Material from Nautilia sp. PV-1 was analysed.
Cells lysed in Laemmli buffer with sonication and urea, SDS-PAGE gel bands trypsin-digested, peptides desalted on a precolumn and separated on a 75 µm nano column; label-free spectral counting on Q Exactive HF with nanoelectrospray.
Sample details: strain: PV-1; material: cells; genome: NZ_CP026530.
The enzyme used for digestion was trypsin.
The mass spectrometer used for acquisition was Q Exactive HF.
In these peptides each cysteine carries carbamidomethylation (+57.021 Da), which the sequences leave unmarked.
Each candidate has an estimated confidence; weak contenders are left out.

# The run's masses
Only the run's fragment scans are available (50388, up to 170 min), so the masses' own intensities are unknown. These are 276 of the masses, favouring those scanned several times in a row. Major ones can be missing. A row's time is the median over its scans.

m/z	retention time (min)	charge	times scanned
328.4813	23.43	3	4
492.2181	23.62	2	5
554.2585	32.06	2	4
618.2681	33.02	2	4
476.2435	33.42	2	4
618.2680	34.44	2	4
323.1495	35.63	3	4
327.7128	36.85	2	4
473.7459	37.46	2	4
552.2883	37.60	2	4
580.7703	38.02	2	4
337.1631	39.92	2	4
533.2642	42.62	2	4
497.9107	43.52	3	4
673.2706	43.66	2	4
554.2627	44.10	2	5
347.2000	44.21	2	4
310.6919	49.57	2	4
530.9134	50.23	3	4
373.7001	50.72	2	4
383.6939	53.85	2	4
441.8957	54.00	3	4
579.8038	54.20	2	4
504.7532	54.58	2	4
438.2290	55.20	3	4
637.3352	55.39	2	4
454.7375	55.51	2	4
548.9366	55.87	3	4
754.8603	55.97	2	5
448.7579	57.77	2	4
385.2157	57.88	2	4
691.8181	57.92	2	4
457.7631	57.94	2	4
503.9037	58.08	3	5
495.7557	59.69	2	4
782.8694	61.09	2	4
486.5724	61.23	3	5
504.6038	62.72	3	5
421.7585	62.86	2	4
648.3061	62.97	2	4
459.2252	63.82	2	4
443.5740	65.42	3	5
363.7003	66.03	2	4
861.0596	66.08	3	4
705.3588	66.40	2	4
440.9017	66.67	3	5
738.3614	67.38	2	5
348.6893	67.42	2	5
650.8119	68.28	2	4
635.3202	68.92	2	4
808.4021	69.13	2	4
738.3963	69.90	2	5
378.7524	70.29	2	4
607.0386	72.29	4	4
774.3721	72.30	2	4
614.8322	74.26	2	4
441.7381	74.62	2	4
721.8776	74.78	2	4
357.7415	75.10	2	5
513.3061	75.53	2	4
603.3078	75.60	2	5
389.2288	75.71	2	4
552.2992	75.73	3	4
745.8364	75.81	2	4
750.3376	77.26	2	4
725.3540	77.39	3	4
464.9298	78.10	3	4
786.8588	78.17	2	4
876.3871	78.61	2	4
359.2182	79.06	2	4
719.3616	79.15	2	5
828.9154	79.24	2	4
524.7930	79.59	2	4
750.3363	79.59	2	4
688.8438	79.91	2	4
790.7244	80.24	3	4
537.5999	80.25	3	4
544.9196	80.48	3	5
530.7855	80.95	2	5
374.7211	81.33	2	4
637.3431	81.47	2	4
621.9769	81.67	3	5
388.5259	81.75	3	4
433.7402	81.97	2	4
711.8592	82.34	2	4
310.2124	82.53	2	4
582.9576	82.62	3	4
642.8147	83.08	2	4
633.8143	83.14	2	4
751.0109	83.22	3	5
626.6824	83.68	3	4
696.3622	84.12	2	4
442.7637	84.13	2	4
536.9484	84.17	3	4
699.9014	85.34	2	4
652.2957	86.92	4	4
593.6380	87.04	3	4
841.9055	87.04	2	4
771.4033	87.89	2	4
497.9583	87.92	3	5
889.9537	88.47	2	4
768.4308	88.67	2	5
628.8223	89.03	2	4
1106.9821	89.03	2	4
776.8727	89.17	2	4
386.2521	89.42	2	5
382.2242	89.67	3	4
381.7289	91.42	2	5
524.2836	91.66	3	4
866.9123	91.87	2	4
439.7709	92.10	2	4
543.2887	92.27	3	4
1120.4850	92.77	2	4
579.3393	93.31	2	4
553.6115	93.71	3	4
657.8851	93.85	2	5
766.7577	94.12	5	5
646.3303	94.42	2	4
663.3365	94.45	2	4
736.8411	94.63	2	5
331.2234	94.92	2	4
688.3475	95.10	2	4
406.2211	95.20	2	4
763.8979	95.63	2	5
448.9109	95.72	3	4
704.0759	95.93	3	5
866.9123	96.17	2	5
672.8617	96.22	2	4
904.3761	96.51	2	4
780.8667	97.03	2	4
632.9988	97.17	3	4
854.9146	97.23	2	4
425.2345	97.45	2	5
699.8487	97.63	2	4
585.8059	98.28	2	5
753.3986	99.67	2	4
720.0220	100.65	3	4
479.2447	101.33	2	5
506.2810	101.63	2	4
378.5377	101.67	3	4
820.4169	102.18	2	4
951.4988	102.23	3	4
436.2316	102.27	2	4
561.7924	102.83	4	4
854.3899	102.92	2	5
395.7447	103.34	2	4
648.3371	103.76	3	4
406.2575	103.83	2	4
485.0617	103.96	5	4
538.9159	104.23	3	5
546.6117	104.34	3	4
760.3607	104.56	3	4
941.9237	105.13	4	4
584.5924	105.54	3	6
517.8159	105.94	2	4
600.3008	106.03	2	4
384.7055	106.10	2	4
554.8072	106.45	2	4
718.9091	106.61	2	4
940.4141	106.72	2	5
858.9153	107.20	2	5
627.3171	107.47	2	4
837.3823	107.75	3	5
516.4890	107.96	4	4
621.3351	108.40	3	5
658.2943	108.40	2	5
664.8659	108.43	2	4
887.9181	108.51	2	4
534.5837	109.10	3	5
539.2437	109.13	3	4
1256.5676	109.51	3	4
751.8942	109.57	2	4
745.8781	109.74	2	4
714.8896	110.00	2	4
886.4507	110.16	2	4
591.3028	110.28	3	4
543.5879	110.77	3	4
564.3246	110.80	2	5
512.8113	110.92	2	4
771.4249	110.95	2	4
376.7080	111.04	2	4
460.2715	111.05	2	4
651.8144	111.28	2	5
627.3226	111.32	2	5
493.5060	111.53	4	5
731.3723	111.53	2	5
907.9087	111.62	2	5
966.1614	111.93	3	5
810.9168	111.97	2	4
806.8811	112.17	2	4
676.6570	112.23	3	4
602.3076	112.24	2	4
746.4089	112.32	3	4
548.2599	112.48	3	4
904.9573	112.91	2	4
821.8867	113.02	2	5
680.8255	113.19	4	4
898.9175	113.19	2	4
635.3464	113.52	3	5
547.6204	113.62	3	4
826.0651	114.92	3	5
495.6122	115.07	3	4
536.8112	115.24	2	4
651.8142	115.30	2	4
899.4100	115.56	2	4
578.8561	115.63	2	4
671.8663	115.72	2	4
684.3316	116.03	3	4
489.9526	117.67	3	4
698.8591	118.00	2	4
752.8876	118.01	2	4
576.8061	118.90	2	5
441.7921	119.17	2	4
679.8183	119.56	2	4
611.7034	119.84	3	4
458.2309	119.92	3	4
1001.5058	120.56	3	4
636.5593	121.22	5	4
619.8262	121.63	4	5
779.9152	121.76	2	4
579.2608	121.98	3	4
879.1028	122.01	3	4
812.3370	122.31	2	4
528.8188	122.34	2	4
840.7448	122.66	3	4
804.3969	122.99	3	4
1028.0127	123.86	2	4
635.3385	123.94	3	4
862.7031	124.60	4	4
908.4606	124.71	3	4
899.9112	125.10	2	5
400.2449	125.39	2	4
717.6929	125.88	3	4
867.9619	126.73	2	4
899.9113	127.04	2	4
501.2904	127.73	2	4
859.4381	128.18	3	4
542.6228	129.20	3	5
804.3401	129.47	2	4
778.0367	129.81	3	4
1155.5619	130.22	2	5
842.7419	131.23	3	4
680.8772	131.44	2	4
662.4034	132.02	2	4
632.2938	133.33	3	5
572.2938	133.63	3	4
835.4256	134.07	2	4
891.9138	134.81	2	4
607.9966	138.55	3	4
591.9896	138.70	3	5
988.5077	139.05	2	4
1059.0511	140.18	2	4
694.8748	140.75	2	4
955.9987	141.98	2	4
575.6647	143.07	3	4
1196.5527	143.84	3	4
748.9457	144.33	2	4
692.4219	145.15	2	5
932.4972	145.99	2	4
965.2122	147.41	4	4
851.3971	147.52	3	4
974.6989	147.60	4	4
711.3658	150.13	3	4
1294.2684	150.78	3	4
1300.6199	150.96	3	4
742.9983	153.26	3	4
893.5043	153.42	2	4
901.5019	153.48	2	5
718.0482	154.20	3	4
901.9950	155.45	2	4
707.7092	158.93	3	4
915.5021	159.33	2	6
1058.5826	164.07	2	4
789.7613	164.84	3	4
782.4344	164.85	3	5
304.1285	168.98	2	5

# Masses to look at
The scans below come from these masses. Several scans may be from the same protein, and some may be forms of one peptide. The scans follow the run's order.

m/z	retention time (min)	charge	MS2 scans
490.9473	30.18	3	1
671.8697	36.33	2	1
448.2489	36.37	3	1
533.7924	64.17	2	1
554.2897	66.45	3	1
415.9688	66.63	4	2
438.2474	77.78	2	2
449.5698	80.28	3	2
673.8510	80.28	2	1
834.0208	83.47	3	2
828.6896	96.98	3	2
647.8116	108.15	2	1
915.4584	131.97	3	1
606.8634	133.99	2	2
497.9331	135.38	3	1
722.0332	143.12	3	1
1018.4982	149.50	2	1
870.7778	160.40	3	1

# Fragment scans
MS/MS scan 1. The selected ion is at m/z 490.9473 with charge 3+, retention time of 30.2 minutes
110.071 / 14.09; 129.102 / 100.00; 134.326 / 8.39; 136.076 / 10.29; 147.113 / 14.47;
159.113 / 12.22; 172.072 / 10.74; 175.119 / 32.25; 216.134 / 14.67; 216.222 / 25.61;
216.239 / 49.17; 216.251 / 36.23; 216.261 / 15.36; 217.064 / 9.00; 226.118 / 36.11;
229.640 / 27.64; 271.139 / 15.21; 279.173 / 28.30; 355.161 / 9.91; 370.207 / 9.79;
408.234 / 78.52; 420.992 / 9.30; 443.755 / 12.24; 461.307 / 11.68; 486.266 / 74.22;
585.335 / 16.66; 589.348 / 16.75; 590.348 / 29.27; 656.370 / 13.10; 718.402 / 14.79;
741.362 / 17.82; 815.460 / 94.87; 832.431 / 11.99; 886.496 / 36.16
Top candidate: SKGNVVAPQEVSKK (confidence 0.99)
Fragment assignments: y1-H2O 129.102; y7 815.460; y7(2+) 408.234; b5 486.266; y8 886.496; int PQ 226.118; y5 590.348; b6 585.335; int GNV 271.139; y6 718.402; b2 216.134; y1 147.113; b7 656.370; y8(2+) 443.755; y4 461.307; int GN 172.072; int PQE 355.161; int GNVV 370.207

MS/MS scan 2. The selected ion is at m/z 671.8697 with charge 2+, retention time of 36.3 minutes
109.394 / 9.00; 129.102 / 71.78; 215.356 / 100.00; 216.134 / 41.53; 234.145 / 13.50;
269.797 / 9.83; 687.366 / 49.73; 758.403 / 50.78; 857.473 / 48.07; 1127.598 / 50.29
Against scan 1, this peptide measures about 128.10 Da lighter. The peaks in common include that scan's b2. Shifted by that mass: scan 1's y7 to 687.366 (y6 here), y8 to 758.403 (y7 here).
Top candidate: SKGNVVAPQEVSK (confidence 0.90)
Fragment assignments: y1-H2O 129.102; y7 758.403; y11 1127.598; y6 687.366; y8 857.473; b2 216.134; y2 234.145

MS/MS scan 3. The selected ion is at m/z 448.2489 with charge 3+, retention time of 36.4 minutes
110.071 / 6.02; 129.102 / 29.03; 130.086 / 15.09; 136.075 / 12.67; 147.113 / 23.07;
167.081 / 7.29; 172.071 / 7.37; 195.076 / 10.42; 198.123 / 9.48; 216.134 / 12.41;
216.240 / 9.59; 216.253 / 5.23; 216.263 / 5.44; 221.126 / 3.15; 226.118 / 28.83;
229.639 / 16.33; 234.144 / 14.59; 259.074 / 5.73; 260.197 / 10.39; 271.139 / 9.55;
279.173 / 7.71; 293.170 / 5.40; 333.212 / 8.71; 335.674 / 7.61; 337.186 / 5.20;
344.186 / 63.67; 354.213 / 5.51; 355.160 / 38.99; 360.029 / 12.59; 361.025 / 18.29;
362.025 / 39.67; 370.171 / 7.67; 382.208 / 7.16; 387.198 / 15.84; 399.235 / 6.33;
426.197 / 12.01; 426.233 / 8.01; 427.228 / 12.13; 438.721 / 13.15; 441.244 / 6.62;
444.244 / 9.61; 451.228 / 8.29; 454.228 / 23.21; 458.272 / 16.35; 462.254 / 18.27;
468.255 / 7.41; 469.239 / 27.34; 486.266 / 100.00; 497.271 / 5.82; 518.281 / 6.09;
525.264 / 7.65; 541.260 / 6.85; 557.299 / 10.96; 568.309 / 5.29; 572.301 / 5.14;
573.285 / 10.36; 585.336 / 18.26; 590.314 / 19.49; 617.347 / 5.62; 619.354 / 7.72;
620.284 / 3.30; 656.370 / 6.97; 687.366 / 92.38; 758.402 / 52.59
The same neutral mass as scan 2, at another charge and at about the same time. The peaks in common include scan 2's b2, y2, y6 and y7.
Top candidate: SKGNVVAPQEVSK (confidence 0.99)
Fragment assignments: b5 486.266; y6 687.366; y6(2+) 344.186; y7 758.402; int PQE 355.160; y1-H2O 129.102; int PQ 226.118; b5-NH3 469.239; int PQEV 454.228; y1 147.113; y5 590.314; y4 462.254; b6 585.336; a5 458.272; b4 387.198; y1-NH3 130.086; y2 234.144; b2 216.134; int APQE 426.197; y5-NH3 573.285; y4-H2O 444.244; int GNV 271.139; b2-H2O 198.123; y3 333.212; b4-NH3 370.171; y6-NH3(2+) 335.674; b5-H2O 468.255; int GN 172.071; b7 656.370; int PQEVS 541.260; b9(2+) 441.244; int KGNV 399.235; b6(2+) 293.170; b6-NH3 568.309; y5-H2O 572.301

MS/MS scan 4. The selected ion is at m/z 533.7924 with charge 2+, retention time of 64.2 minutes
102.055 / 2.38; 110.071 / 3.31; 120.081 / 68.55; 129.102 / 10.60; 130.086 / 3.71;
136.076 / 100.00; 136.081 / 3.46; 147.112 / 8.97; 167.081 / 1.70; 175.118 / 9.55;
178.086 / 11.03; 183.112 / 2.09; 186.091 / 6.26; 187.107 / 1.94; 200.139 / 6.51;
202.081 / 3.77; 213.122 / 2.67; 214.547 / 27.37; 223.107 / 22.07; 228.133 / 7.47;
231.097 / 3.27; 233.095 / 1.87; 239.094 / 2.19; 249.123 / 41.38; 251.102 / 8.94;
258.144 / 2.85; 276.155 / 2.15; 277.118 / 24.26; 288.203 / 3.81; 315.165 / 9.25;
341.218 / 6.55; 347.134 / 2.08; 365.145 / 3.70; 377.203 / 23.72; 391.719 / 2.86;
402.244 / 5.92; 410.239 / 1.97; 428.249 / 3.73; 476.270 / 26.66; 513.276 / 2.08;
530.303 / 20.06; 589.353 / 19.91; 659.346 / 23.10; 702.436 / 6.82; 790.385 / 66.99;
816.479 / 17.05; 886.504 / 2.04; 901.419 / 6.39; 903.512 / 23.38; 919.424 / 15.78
Top candidate: YSNLIVTEK (confidence 0.99)
Fragment assignments: Y immonium 136.076; y4 476.270; y3 377.203; y8 903.512; a2 223.107; y5 589.353; y7 816.479; y1-H2O 129.102; int SNL 315.165; y1 147.112; b2 251.102; int NL 228.133; y6 702.436; int NLI 341.218; int NL-CO 200.139; int SN 202.081; int SNLI 428.249; y1-NH3 130.086; b3 365.145; int TE 231.097; y2-H2O 258.144; E immonium 102.055; y2 276.155; b3-H2O 347.134; b2-H2O 233.095
Probably mixed in: FEMEQNLR (2+), giving y1 175.118; b2 277.118; y2 288.203; y3 402.244; y4 530.303; y5 659.346; y6 790.385; y7 919.424

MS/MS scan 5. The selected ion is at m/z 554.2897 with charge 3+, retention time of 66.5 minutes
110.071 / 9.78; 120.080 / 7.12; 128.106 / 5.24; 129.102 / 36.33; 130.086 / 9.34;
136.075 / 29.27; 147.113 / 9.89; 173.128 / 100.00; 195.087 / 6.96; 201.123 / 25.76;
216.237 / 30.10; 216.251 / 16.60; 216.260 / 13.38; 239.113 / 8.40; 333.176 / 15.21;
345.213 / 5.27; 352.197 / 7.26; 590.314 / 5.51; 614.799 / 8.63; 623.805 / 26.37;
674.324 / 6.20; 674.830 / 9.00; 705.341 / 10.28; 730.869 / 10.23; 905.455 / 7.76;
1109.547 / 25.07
Top candidate: SILTHGFTVDEKGEK (confidence 0.99)
Fragment assignments: a2 173.128; y1-H2O 129.102; y11(2+) 623.805; b2 201.123; y10 1109.547; y3 333.176; y6 705.341; y13(2+) 730.869; y1 147.113; H immonium 110.071; y1-NH3 130.086; y12(2+) isotope 674.830; y11-H2O(2+) 614.799; int TH 239.113; y8 905.455; int LTH 352.197; F immonium 120.080; int HG 195.087; y12(2+) 674.324; y5 590.314

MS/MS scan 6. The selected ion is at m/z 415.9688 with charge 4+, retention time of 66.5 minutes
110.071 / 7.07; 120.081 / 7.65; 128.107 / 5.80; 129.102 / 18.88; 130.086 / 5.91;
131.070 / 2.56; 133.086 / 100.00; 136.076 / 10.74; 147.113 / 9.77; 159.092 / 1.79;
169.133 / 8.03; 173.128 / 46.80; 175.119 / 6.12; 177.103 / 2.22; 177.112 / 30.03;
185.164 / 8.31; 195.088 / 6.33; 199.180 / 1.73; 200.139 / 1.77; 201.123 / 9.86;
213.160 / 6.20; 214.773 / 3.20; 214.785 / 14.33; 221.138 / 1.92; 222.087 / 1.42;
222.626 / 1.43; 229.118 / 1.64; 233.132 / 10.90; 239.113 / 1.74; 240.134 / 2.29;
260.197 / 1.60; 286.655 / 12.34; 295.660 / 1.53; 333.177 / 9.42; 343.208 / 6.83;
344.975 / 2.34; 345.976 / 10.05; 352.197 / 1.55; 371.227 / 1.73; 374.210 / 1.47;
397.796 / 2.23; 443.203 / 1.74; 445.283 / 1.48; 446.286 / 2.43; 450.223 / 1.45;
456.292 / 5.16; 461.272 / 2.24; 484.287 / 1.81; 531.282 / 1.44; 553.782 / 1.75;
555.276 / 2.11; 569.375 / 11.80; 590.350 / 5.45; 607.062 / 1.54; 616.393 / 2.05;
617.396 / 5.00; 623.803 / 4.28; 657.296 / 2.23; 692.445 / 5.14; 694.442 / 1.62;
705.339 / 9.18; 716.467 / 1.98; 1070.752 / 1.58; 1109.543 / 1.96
Same neutral mass as scan 5, in a different charge state and at about the same time. The peaks in common include scan 5's b2, y1, y3, y6, y10 and y11(2+).
Top candidate: SILTHGFTVDEKGEK (confidence 0.99)
Fragment assignments: a2 173.128; y1-H2O 129.102; y5-H2O(2+) 286.655; b2 201.123; y1 147.113; y3 333.177; y6 705.339; F immonium 120.081; H immonium 110.071; y1-NH3 130.086; y11(2+) 623.803; y4 461.272; y10(2+) 555.276; y10 1109.543; int THGF 443.203; int LTH 352.197; y5(2+) 295.660; y4-NH3(2+) 222.626

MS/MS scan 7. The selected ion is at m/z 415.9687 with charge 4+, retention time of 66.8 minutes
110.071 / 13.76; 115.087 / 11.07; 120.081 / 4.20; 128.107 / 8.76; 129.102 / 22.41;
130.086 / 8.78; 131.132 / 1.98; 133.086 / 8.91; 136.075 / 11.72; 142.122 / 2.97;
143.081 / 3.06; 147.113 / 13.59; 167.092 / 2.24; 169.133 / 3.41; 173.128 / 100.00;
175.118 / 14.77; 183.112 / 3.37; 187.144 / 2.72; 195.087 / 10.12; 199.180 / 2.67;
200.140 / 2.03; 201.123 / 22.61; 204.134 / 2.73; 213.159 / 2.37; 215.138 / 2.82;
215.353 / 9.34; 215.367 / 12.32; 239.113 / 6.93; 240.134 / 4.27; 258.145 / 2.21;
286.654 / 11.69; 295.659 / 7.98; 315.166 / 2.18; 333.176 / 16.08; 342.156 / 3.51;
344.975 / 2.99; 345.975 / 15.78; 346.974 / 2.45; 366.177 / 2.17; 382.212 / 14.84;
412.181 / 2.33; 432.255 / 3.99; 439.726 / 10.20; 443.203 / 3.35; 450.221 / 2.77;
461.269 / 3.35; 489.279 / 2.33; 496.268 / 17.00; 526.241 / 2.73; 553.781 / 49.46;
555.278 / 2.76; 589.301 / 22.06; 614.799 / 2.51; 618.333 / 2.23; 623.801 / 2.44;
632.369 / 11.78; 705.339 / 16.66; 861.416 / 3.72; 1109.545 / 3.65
Same precursor as scan 6 and at about the same time. The peaks in common include that scan's y1, y3, y4, y5(2+), y6, y10, y10(2+) and y11(2+).
Top candidate: SILTHGFTVDEKGEK (confidence 0.99)
Fragment assignments: a2 173.128; b2 201.123; y1-H2O 129.102; y6 705.339; y3 333.176; H immonium 110.071; y1 147.113; y5-H2O(2+) 286.654; int HG 195.087; y1-NH3 130.086; y5(2+) 295.659; int TH 239.113; F immonium 120.081; y10 1109.545; int HGF 342.156; b2-H2O 183.112; y4 461.269; int THGF 443.203; int LT 215.138; y10(2+) 555.278; int LT-CO 187.144; y11-H2O(2+) 614.799; y11(2+) 623.801; y3(2+) 167.092; y2-H2O 258.145; y3-H2O 315.166

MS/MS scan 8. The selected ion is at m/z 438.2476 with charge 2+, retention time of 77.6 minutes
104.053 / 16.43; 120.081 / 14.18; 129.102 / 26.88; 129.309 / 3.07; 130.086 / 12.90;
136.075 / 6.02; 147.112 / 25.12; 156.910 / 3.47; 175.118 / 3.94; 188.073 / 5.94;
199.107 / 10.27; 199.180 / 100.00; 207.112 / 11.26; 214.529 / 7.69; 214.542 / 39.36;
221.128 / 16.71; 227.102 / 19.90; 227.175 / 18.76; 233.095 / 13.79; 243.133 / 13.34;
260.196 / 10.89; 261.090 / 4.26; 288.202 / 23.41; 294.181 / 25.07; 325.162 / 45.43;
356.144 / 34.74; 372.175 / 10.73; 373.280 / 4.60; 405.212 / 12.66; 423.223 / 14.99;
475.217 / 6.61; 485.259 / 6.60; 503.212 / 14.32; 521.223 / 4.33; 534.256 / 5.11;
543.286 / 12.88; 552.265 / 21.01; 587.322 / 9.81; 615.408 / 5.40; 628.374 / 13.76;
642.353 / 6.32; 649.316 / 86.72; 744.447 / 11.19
Top candidate: LLPEEFK (confidence 0.90)
Fragment assignments: a2 199.180; y5 649.316; y5(2+) 325.162; int PEE 356.144; y1-H2O 129.102; y1 147.112; y2 294.181; y4 552.265; int PE 227.102; b2 227.175; y3 423.223; int PEEF 503.212; F immonium 120.081; y1-NH3 130.086; y3-H2O 405.212; int PE-CO 199.107; y4-H2O 534.256

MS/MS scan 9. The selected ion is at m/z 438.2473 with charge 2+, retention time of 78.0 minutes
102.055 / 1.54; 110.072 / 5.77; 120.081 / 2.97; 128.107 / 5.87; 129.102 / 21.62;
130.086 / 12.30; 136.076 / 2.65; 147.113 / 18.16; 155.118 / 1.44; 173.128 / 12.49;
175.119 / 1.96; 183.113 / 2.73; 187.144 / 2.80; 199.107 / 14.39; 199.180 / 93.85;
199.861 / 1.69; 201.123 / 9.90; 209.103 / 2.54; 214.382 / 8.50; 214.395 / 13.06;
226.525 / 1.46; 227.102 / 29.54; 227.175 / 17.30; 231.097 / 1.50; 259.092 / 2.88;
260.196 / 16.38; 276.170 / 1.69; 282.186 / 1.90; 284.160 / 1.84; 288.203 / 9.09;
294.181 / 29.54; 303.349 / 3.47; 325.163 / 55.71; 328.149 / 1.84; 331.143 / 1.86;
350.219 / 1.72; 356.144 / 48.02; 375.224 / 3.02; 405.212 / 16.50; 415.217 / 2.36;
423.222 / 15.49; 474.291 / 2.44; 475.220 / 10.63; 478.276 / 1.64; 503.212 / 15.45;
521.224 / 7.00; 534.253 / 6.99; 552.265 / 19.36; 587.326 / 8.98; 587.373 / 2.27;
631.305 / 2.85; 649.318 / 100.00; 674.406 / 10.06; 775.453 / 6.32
The same precursor as scan 8 and at about the same time. The peaks in common include scan 8's b2, y1, y2, y3, y4, y5 and y5(2+).
Top candidate: LLPEEFK (confidence 0.85); alternatively something unlisted (confidence 0.15)
Fragment assignments: y5 649.318; a2 199.180; y5(2+) 325.163; int PEE 356.144; int PE 227.102; y2 294.181; y1-H2O 129.102; y4 552.265; y1 147.113; b2 227.175; y3-H2O 405.212; y3 423.222; int PEEF 503.212; int PE-CO 199.107; y1-NH3 130.086; y4-H2O 534.253; F immonium 120.081; int EE 259.092; y5-H2O 631.305; y2-H2O 276.170; E immonium 102.055; int EE-CO 231.097

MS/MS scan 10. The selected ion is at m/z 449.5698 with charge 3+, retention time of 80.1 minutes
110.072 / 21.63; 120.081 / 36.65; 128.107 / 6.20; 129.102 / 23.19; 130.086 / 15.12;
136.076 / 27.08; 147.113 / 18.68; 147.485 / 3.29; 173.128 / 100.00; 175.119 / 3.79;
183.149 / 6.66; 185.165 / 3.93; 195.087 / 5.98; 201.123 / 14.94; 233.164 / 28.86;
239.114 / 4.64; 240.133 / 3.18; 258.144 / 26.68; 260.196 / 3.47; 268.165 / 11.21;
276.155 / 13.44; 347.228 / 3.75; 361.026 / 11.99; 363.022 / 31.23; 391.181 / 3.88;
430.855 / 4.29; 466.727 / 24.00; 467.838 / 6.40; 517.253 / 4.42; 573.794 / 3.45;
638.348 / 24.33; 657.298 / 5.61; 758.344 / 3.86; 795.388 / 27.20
Compared with scan 7, the neutral mass is about 314.16 Da lighter. The peaks in common include that scan's b2 and y1. Moved by the same mass, divided by the ion's charge: scan 7's y6 to 391.181 (y3 here), y10 to 795.388 (y7 here), y11(2+) to 466.727 (y8(2+) here).
Top candidate: SILTHGFTVDEK (confidence 0.99)
Fragment assignments: a2 173.128; F immonium 120.081; y7 795.388; y2-H2O 258.144; y8(2+) 466.727; y1-H2O 129.102; H immonium 110.072; y1 147.113; y1-NH3 130.086; b2 201.123; y2 276.155; int HG 195.087; int TH 239.114; y9(2+) 517.253; y3 391.181; y10(2+) 573.794

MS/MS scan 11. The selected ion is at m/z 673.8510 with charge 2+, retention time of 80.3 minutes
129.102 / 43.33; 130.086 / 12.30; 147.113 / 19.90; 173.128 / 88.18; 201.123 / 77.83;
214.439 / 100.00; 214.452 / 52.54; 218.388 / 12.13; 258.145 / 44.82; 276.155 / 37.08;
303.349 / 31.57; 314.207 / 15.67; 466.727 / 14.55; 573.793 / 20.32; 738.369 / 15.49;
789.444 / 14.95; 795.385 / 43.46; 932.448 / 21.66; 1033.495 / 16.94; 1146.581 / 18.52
The same neutral mass as scan 10, at another charge and at about the same time. The peaks in common include scan 10's b2, y1, y2, y7, y8(2+) and y10(2+).
Top candidate: SILTHGFTVDEK (confidence 0.99)
Fragment assignments: a2 173.128; b2 201.123; y2-H2O 258.145; y7 795.385; y1-H2O 129.102; y2 276.155; y8 932.448; y10(2+) 573.793; y1 147.113; y10 1146.581; y9 1033.495; b3 314.207; y6 738.369; y8(2+) 466.727; y1-NH3 130.086

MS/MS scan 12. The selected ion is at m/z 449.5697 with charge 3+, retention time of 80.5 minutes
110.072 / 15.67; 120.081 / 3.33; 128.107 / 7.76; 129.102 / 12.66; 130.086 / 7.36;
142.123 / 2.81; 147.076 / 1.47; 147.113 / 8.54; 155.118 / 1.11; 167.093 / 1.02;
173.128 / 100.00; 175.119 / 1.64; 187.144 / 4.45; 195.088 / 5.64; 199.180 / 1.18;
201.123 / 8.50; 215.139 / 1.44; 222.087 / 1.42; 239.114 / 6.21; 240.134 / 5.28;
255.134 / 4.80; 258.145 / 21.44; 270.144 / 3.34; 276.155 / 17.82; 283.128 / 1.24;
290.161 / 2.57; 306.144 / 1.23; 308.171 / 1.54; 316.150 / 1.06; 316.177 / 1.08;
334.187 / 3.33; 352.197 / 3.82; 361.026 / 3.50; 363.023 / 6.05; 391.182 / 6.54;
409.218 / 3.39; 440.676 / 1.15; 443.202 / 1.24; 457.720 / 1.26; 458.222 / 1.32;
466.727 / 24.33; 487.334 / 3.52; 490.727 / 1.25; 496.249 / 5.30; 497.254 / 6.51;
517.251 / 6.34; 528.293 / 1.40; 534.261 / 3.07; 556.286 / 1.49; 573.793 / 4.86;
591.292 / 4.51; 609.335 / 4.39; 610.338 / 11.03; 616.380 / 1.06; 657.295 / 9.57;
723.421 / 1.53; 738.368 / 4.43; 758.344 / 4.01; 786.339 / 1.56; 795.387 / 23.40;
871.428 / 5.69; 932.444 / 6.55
Same neutral mass as scan 11, in a different charge state and at about the same time. Shared peaks include that scan's b2, y1, y2, y6, y7, y8, y8(2+) and y10(2+).
Top candidate: SILTHGFTVDEK (confidence 0.99)
Fragment assignments: a2 173.128; y8(2+) 466.727; y7 795.387; y2-H2O 258.145; y2 276.155; H immonium 110.072; y1-H2O 129.102; y1 147.113; b2 201.123; y1-NH3 130.086; y8 932.444; y3 391.182; y9(2+) 517.251; int TH 239.114; int HG 195.088; y10(2+) 573.793; y5 591.292; int LT-CO 187.144; y6 738.368; b6 609.335; int LTH 352.197; int LTHG 409.218; F immonium 120.081; int LTH-H2O 334.187; int LT 215.139; y8-H2O(2+) isotope 458.222; y8-H2O(2+) 457.720; int THGF 443.202; int GFT 306.144; int TVD 316.150; int HG-CO 167.093

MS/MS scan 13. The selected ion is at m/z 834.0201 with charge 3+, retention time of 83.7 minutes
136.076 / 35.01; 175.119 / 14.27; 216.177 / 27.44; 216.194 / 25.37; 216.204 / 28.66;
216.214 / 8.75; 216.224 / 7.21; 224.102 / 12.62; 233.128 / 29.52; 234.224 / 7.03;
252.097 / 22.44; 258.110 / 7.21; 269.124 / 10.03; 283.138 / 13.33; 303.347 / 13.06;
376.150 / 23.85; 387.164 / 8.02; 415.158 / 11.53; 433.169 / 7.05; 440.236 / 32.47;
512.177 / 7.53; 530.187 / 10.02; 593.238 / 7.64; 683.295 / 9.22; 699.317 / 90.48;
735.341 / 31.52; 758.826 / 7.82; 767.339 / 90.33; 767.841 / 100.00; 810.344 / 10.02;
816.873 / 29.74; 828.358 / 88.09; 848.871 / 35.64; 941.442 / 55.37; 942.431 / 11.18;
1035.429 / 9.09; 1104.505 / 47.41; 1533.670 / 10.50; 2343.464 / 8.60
Top candidate: NGPYDAGEYPANM(+15.99)YLEGSDQHR (confidence 0.90)
Fragment assignments: y13(2+) isotope 767.841; y6 699.317; y13(2+) 767.339; y7 828.358; y8 941.442; y9 1104.505; y14(2+) 848.871; Y immonium 136.076; y3 440.236; y13-CH4SO(2+) 735.341; y14-CH4SO(2+) 816.873; int PYD 376.150; b3-NH3 252.097; y1 175.119; int PAN 283.138; b4-NH3 415.158; y13 1533.670; b3 269.124; b5-NH3 530.187; y7-H2O 810.344; y11(2+) 683.295; y13-NH3(2+) 758.826; int PANM(+15.99)Y 593.238; int AGE 258.110; int GPYD 433.169

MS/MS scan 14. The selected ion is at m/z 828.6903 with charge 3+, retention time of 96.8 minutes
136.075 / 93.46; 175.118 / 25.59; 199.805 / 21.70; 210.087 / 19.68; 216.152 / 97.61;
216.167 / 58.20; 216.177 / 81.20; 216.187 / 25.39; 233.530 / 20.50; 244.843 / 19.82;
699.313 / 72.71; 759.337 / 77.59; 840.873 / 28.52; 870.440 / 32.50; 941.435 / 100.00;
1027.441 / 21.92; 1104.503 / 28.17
Against scan 13, this peptide measures about 15.99 Da lighter. Recurring here: that scan's y1, y6, y8 and y9. Shifted by that mass, divided by the ion's charge: that scan's y13(2+) to 759.337, y14(2+) to 840.873.
Top candidate: NGPYDAGEYPANMYLEGSDQHR (confidence 0.90)
Fragment assignments: y8 941.435; Y immonium 136.075; y13(2+) 759.337; y6 699.313; y14(2+) 840.873; y9 1104.503; y1 175.118

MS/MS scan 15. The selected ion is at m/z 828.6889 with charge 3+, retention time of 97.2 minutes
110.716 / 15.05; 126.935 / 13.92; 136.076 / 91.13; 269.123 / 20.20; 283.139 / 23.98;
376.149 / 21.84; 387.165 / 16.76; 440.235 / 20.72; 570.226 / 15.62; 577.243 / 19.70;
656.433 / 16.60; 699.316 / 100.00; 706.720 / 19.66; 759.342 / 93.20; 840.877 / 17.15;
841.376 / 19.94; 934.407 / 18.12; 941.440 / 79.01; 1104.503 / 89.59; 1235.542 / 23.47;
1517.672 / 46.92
Same precursor as scan 14 and at about the same time. Recurring here: that scan's y6, y8, y9, y13(2+) and y14(2+).
Top candidate: NGPYDAGEYPANMYLEGSDQHR (confidence 0.90)
Fragment assignments: y6 699.316; y13(2+) 759.342; Y immonium 136.076; y9 1104.503; y8 941.440; y13 1517.672; int PAN 283.139; y10 1235.542; int PYD 376.149; y3 440.235; b3 269.123; y14(2+) isotope 841.376; int PANMY 577.243; y14(2+) 840.877

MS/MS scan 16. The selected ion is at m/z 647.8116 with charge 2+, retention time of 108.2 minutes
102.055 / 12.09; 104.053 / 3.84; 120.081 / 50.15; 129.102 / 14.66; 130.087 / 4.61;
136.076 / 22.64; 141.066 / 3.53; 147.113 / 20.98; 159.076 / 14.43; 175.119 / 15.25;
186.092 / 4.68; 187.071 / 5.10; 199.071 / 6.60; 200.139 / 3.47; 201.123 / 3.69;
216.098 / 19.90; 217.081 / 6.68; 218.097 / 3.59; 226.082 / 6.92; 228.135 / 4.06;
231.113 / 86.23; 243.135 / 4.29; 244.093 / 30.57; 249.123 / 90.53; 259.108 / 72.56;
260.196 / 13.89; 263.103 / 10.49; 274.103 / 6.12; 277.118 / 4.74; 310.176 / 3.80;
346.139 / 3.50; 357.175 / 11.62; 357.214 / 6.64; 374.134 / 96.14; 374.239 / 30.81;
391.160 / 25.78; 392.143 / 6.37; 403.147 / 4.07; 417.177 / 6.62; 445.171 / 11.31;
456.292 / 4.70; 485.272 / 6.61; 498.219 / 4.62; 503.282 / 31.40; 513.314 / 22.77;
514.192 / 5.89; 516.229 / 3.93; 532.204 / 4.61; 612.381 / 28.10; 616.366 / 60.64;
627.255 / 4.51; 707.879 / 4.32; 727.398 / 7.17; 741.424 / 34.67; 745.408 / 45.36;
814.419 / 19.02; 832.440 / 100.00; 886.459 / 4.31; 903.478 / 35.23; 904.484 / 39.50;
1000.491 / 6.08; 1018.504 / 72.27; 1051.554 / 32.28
Top candidate: EFDASELENLK (confidence 0.99)
Fragment assignments: y7 832.440; b3-H2O 374.134; a2 249.123; b2-H2O 259.108; y9 1018.504; y5 616.366; F immonium 120.081; y6 745.408; y8 isotope 904.484; y8 903.478; y4 503.282; y3 374.239; int EN 244.093; y1 147.113; int EN-CO 216.098; y1-H2O 129.102; int AS 159.076; y2 260.196; a1 102.055; int LEN 357.175; b4-H2O 445.171; int FD 263.103; y6-H2O 727.398; int EN-H2O 226.082; int SE 217.081; y3-NH3 357.214; y4-H2O 485.272; int SE-H2O 199.071; b3 392.143; int DAS 274.103; y9-H2O 1000.491; int DA 187.071; b2 277.118; b5-H2O 532.204; y1-NH3 130.087; int EL 243.135; int DASE 403.147; int NL 228.135; int AS-H2O 141.066; int NL-CO 200.139

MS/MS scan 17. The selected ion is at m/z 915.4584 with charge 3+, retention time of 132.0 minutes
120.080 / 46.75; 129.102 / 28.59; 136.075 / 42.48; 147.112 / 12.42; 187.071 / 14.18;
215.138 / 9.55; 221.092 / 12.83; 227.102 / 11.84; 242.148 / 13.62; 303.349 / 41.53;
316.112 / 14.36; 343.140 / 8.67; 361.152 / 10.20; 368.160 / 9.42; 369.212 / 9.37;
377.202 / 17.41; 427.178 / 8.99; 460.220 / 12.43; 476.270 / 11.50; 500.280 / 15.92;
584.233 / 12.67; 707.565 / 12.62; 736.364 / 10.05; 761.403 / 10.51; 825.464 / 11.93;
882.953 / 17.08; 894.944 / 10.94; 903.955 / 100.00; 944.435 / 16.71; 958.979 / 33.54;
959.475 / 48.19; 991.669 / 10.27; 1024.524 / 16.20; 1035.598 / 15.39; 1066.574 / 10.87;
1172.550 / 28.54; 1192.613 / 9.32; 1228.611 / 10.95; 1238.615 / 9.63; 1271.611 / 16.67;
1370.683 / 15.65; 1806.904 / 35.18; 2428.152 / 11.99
Compared with scan 4, the neutral mass is about 1677.78 Da heavier. Recurring here: that scan's y1, y3 and y4.
Top candidate: YGFSEILQPVDDEGKYSNLIVTEK (confidence 0.90)
Fragment assignments: y16(2+) 903.955; y17-NH3(2+) 959.475; F immonium 120.080; Y immonium 136.075; y16 1806.904; y17-H2O(2+) 958.979; y1-H2O 129.102; y3 377.202; y18(2+) 1024.524; int EG 187.071; int LQ 242.148; b2 221.092; b5 584.233; y1 147.112; y4 476.270; y16-H2O(2+) 894.944; y9 1066.574; b3 368.160; int PVDD 427.178

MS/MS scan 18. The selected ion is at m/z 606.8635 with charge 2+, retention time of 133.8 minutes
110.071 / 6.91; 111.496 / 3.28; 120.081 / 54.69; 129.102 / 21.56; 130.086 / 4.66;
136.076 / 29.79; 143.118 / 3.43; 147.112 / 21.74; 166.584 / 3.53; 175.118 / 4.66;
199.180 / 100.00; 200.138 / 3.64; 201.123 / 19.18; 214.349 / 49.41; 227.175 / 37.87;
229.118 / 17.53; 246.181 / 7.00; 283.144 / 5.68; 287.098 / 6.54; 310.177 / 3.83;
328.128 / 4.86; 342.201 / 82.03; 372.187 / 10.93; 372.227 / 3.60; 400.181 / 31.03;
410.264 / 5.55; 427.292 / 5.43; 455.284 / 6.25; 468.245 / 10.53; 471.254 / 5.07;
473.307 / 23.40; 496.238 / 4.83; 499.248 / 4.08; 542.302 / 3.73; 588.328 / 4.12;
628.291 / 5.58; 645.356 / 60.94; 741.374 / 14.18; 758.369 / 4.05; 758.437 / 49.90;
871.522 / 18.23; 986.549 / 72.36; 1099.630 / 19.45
Top candidate: ILDLLGDNLVK (confidence 0.99)
Fragment assignments: a2 199.180; b3 342.201; y9 986.549; y6 645.356; y7 758.437; b2 227.175; int LGDN 400.181; y4 473.307; y1 147.112; y1-H2O 129.102; y10 1099.630; int LD-CO 201.123; y8 871.522; int LD 229.118; y2 246.181; int GDN 287.098; b4 455.284; a4 427.292; y1-NH3 130.086; y5 588.328

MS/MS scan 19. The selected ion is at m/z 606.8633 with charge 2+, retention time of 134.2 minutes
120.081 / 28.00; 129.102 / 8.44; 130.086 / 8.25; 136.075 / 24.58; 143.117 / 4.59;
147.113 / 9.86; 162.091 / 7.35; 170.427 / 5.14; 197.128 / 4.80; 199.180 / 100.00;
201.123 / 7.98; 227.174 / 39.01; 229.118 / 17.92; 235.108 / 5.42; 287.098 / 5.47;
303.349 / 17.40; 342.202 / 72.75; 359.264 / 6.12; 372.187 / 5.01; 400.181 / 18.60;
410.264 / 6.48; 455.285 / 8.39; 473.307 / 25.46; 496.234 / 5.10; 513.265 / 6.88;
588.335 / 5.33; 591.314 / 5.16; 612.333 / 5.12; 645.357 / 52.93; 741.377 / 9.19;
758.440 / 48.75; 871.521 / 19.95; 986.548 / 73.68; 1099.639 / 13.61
Same precursor as scan 18 and at about the same time. Recurring here: that scan's y1, y4, y5, y6, y7, y8, y9 and y10.
Top candidate: ILDLLGDNLVK (confidence 0.99)
Fragment assignments: a2 199.180; y9 986.548; b3 342.202; y6 645.357; y7 758.440; b2 227.174; y4 473.307; y8 871.521; int LGDN 400.181; int LD 229.118; y10 1099.639; y1 147.113; y1-H2O 129.102; b4 455.285; y1-NH3 130.086; int LD-CO 201.123; y3 359.264; int GDN 287.098; y5 588.335

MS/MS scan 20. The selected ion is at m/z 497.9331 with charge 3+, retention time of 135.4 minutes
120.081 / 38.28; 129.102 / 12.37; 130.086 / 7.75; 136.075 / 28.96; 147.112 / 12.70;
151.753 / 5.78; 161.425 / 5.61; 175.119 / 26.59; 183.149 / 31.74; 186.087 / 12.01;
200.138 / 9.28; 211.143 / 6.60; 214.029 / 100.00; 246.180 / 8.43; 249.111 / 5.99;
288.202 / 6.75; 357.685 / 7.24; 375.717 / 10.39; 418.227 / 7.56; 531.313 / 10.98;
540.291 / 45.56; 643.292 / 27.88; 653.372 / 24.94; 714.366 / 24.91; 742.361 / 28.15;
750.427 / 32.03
Top candidate: QRDWGVPIAFFR (confidence 0.90)
Fragment assignments: y4 540.291; F immonium 120.081; y6 750.427; int PI-CO 183.149; b6 742.361; b5 643.292; y1 175.119; y5 653.372; a6 714.366; y6(2+) 375.717; int PI 211.143

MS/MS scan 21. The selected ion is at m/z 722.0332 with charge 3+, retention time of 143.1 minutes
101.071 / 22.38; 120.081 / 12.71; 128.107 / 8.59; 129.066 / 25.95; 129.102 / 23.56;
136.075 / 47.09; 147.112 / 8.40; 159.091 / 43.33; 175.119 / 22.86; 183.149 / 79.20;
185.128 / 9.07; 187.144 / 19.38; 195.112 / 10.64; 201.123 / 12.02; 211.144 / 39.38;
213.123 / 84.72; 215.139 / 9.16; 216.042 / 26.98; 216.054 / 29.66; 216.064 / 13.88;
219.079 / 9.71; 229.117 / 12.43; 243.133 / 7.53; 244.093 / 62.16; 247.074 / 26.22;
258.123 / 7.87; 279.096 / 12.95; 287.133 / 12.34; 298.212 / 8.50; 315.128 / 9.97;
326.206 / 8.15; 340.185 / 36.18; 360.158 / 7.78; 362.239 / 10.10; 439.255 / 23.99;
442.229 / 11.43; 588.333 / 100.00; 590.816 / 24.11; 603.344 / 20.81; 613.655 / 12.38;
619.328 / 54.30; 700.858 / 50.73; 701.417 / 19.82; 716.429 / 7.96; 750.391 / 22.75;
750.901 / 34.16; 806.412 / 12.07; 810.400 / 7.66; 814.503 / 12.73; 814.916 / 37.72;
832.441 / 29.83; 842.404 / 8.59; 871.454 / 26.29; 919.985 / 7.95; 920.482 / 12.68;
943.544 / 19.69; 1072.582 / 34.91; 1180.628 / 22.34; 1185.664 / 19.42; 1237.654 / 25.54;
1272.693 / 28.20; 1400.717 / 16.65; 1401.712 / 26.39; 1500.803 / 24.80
Top candidate: GADAWYDLSIEELLPESKK (confidence 0.99)
Fragment assignments: y5 588.333; b3 244.093; Y immonium 136.075; W immonium 159.091; int LPE 340.185; y9 1072.582; y13(2+) 750.901; y14(2+) 832.441; y11 1272.693; b2 129.066; y13 1500.803; y1-H2O 129.102; a2 101.071; y6 701.417; y8 943.544; y10 1185.664; y7 814.503; a4 287.133; int PESK 442.229; y3 362.239; b4 315.128; y1 147.112

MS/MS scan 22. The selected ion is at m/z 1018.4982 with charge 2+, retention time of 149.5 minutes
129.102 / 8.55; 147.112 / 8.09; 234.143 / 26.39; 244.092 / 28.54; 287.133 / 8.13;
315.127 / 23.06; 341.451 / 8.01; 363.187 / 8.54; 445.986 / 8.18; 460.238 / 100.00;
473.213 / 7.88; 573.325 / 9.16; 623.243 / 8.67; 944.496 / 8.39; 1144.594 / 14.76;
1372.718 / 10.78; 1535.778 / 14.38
Relative to scan 21, this peptide measures about 128.10 Da lighter. Recurring here: that scan's b3, b4 and y1. Moved by the same mass: that scan's y3 to 234.143 (y2 here), y5 to 460.238 (y4 here), y6 to 573.325 (y5 here), y9 to 944.496 (y8 here), y11 to 1144.594 (y10 here).
Top candidate: GADAWYDLSIEELLPESK (confidence 0.99)
Fragment assignments: y4 460.238; b3 244.092; y2 234.143; b4 315.127; y10 1144.594; y13 1535.778; y12 1372.718; y5 573.325; y1-H2O 129.102; y3 363.187; y8 944.496; a4 287.133; y1 147.112

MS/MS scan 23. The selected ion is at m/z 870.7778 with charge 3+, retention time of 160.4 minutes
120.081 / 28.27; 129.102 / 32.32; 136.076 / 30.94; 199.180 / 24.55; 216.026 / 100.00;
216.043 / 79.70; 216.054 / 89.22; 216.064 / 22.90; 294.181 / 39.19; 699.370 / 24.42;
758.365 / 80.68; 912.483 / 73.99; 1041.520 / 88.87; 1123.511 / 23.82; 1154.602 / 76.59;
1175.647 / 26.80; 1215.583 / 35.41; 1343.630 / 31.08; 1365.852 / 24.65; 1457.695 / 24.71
Top candidate: NKDTGELIIDDEIIENVYEIFK (confidence 0.90)
Fragment assignments: y8 1041.520; b7 758.365; y9 1154.602; y7 912.483; y2 294.181; y1-H2O 129.102; b12 1343.630; Y immonium 136.076; F immonium 120.081; y5 699.370

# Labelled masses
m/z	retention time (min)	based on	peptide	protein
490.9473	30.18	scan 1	SKGNVVAPQEVSKK	ileS
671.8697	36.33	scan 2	SKGNVVAPQEVSK	ileS
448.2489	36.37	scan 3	SKGNVVAPQEVSK	ileS
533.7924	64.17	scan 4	YSNLIVTEK	ileS
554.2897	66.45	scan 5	SILTHGFTVDEKGEK	ileS
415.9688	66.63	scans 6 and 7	SILTHGFTVDEKGEK	ileS
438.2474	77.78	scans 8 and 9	LLPEEFK	ileS
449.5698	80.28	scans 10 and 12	SILTHGFTVDEK	ileS
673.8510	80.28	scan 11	SILTHGFTVDEK	ileS
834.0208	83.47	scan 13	NGPYDAGEYPANM(+15.99)YLEGSDQHR	ileS
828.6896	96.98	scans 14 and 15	NGPYDAGEYPANMYLEGSDQHR	ileS
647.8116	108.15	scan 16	EFDASELENLK	ileS
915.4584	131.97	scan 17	YGFSEILQPVDDEGKYSNLIVTEK	ileS
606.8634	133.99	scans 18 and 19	ILDLLGDNLVK	ileS
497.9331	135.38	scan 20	QRDWGVPIAFFR	ileS
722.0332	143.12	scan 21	GADAWYDLSIEELLPESKK	ileS
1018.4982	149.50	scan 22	GADAWYDLSIEELLPESK	ileS
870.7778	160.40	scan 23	NKDTGELIIDDEIIENVYEIFK	ileS

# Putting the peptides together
- Scans 1, 2, 3, 4, 5, 6, 7, 8, 9, 10, 11, 12, 13, 14, 15, 16, 17, 18, 19, 20, 21, 22 and 23: 14 peptides of Isoleucine--tRNA ligase (ileS, B9L8Z9, Nautilia profundicola). These scans cover residues 285-295, 339-369, 380-390, 466-499, 502-520, 549-570, 591-605 and 609-622 of its 911 residues.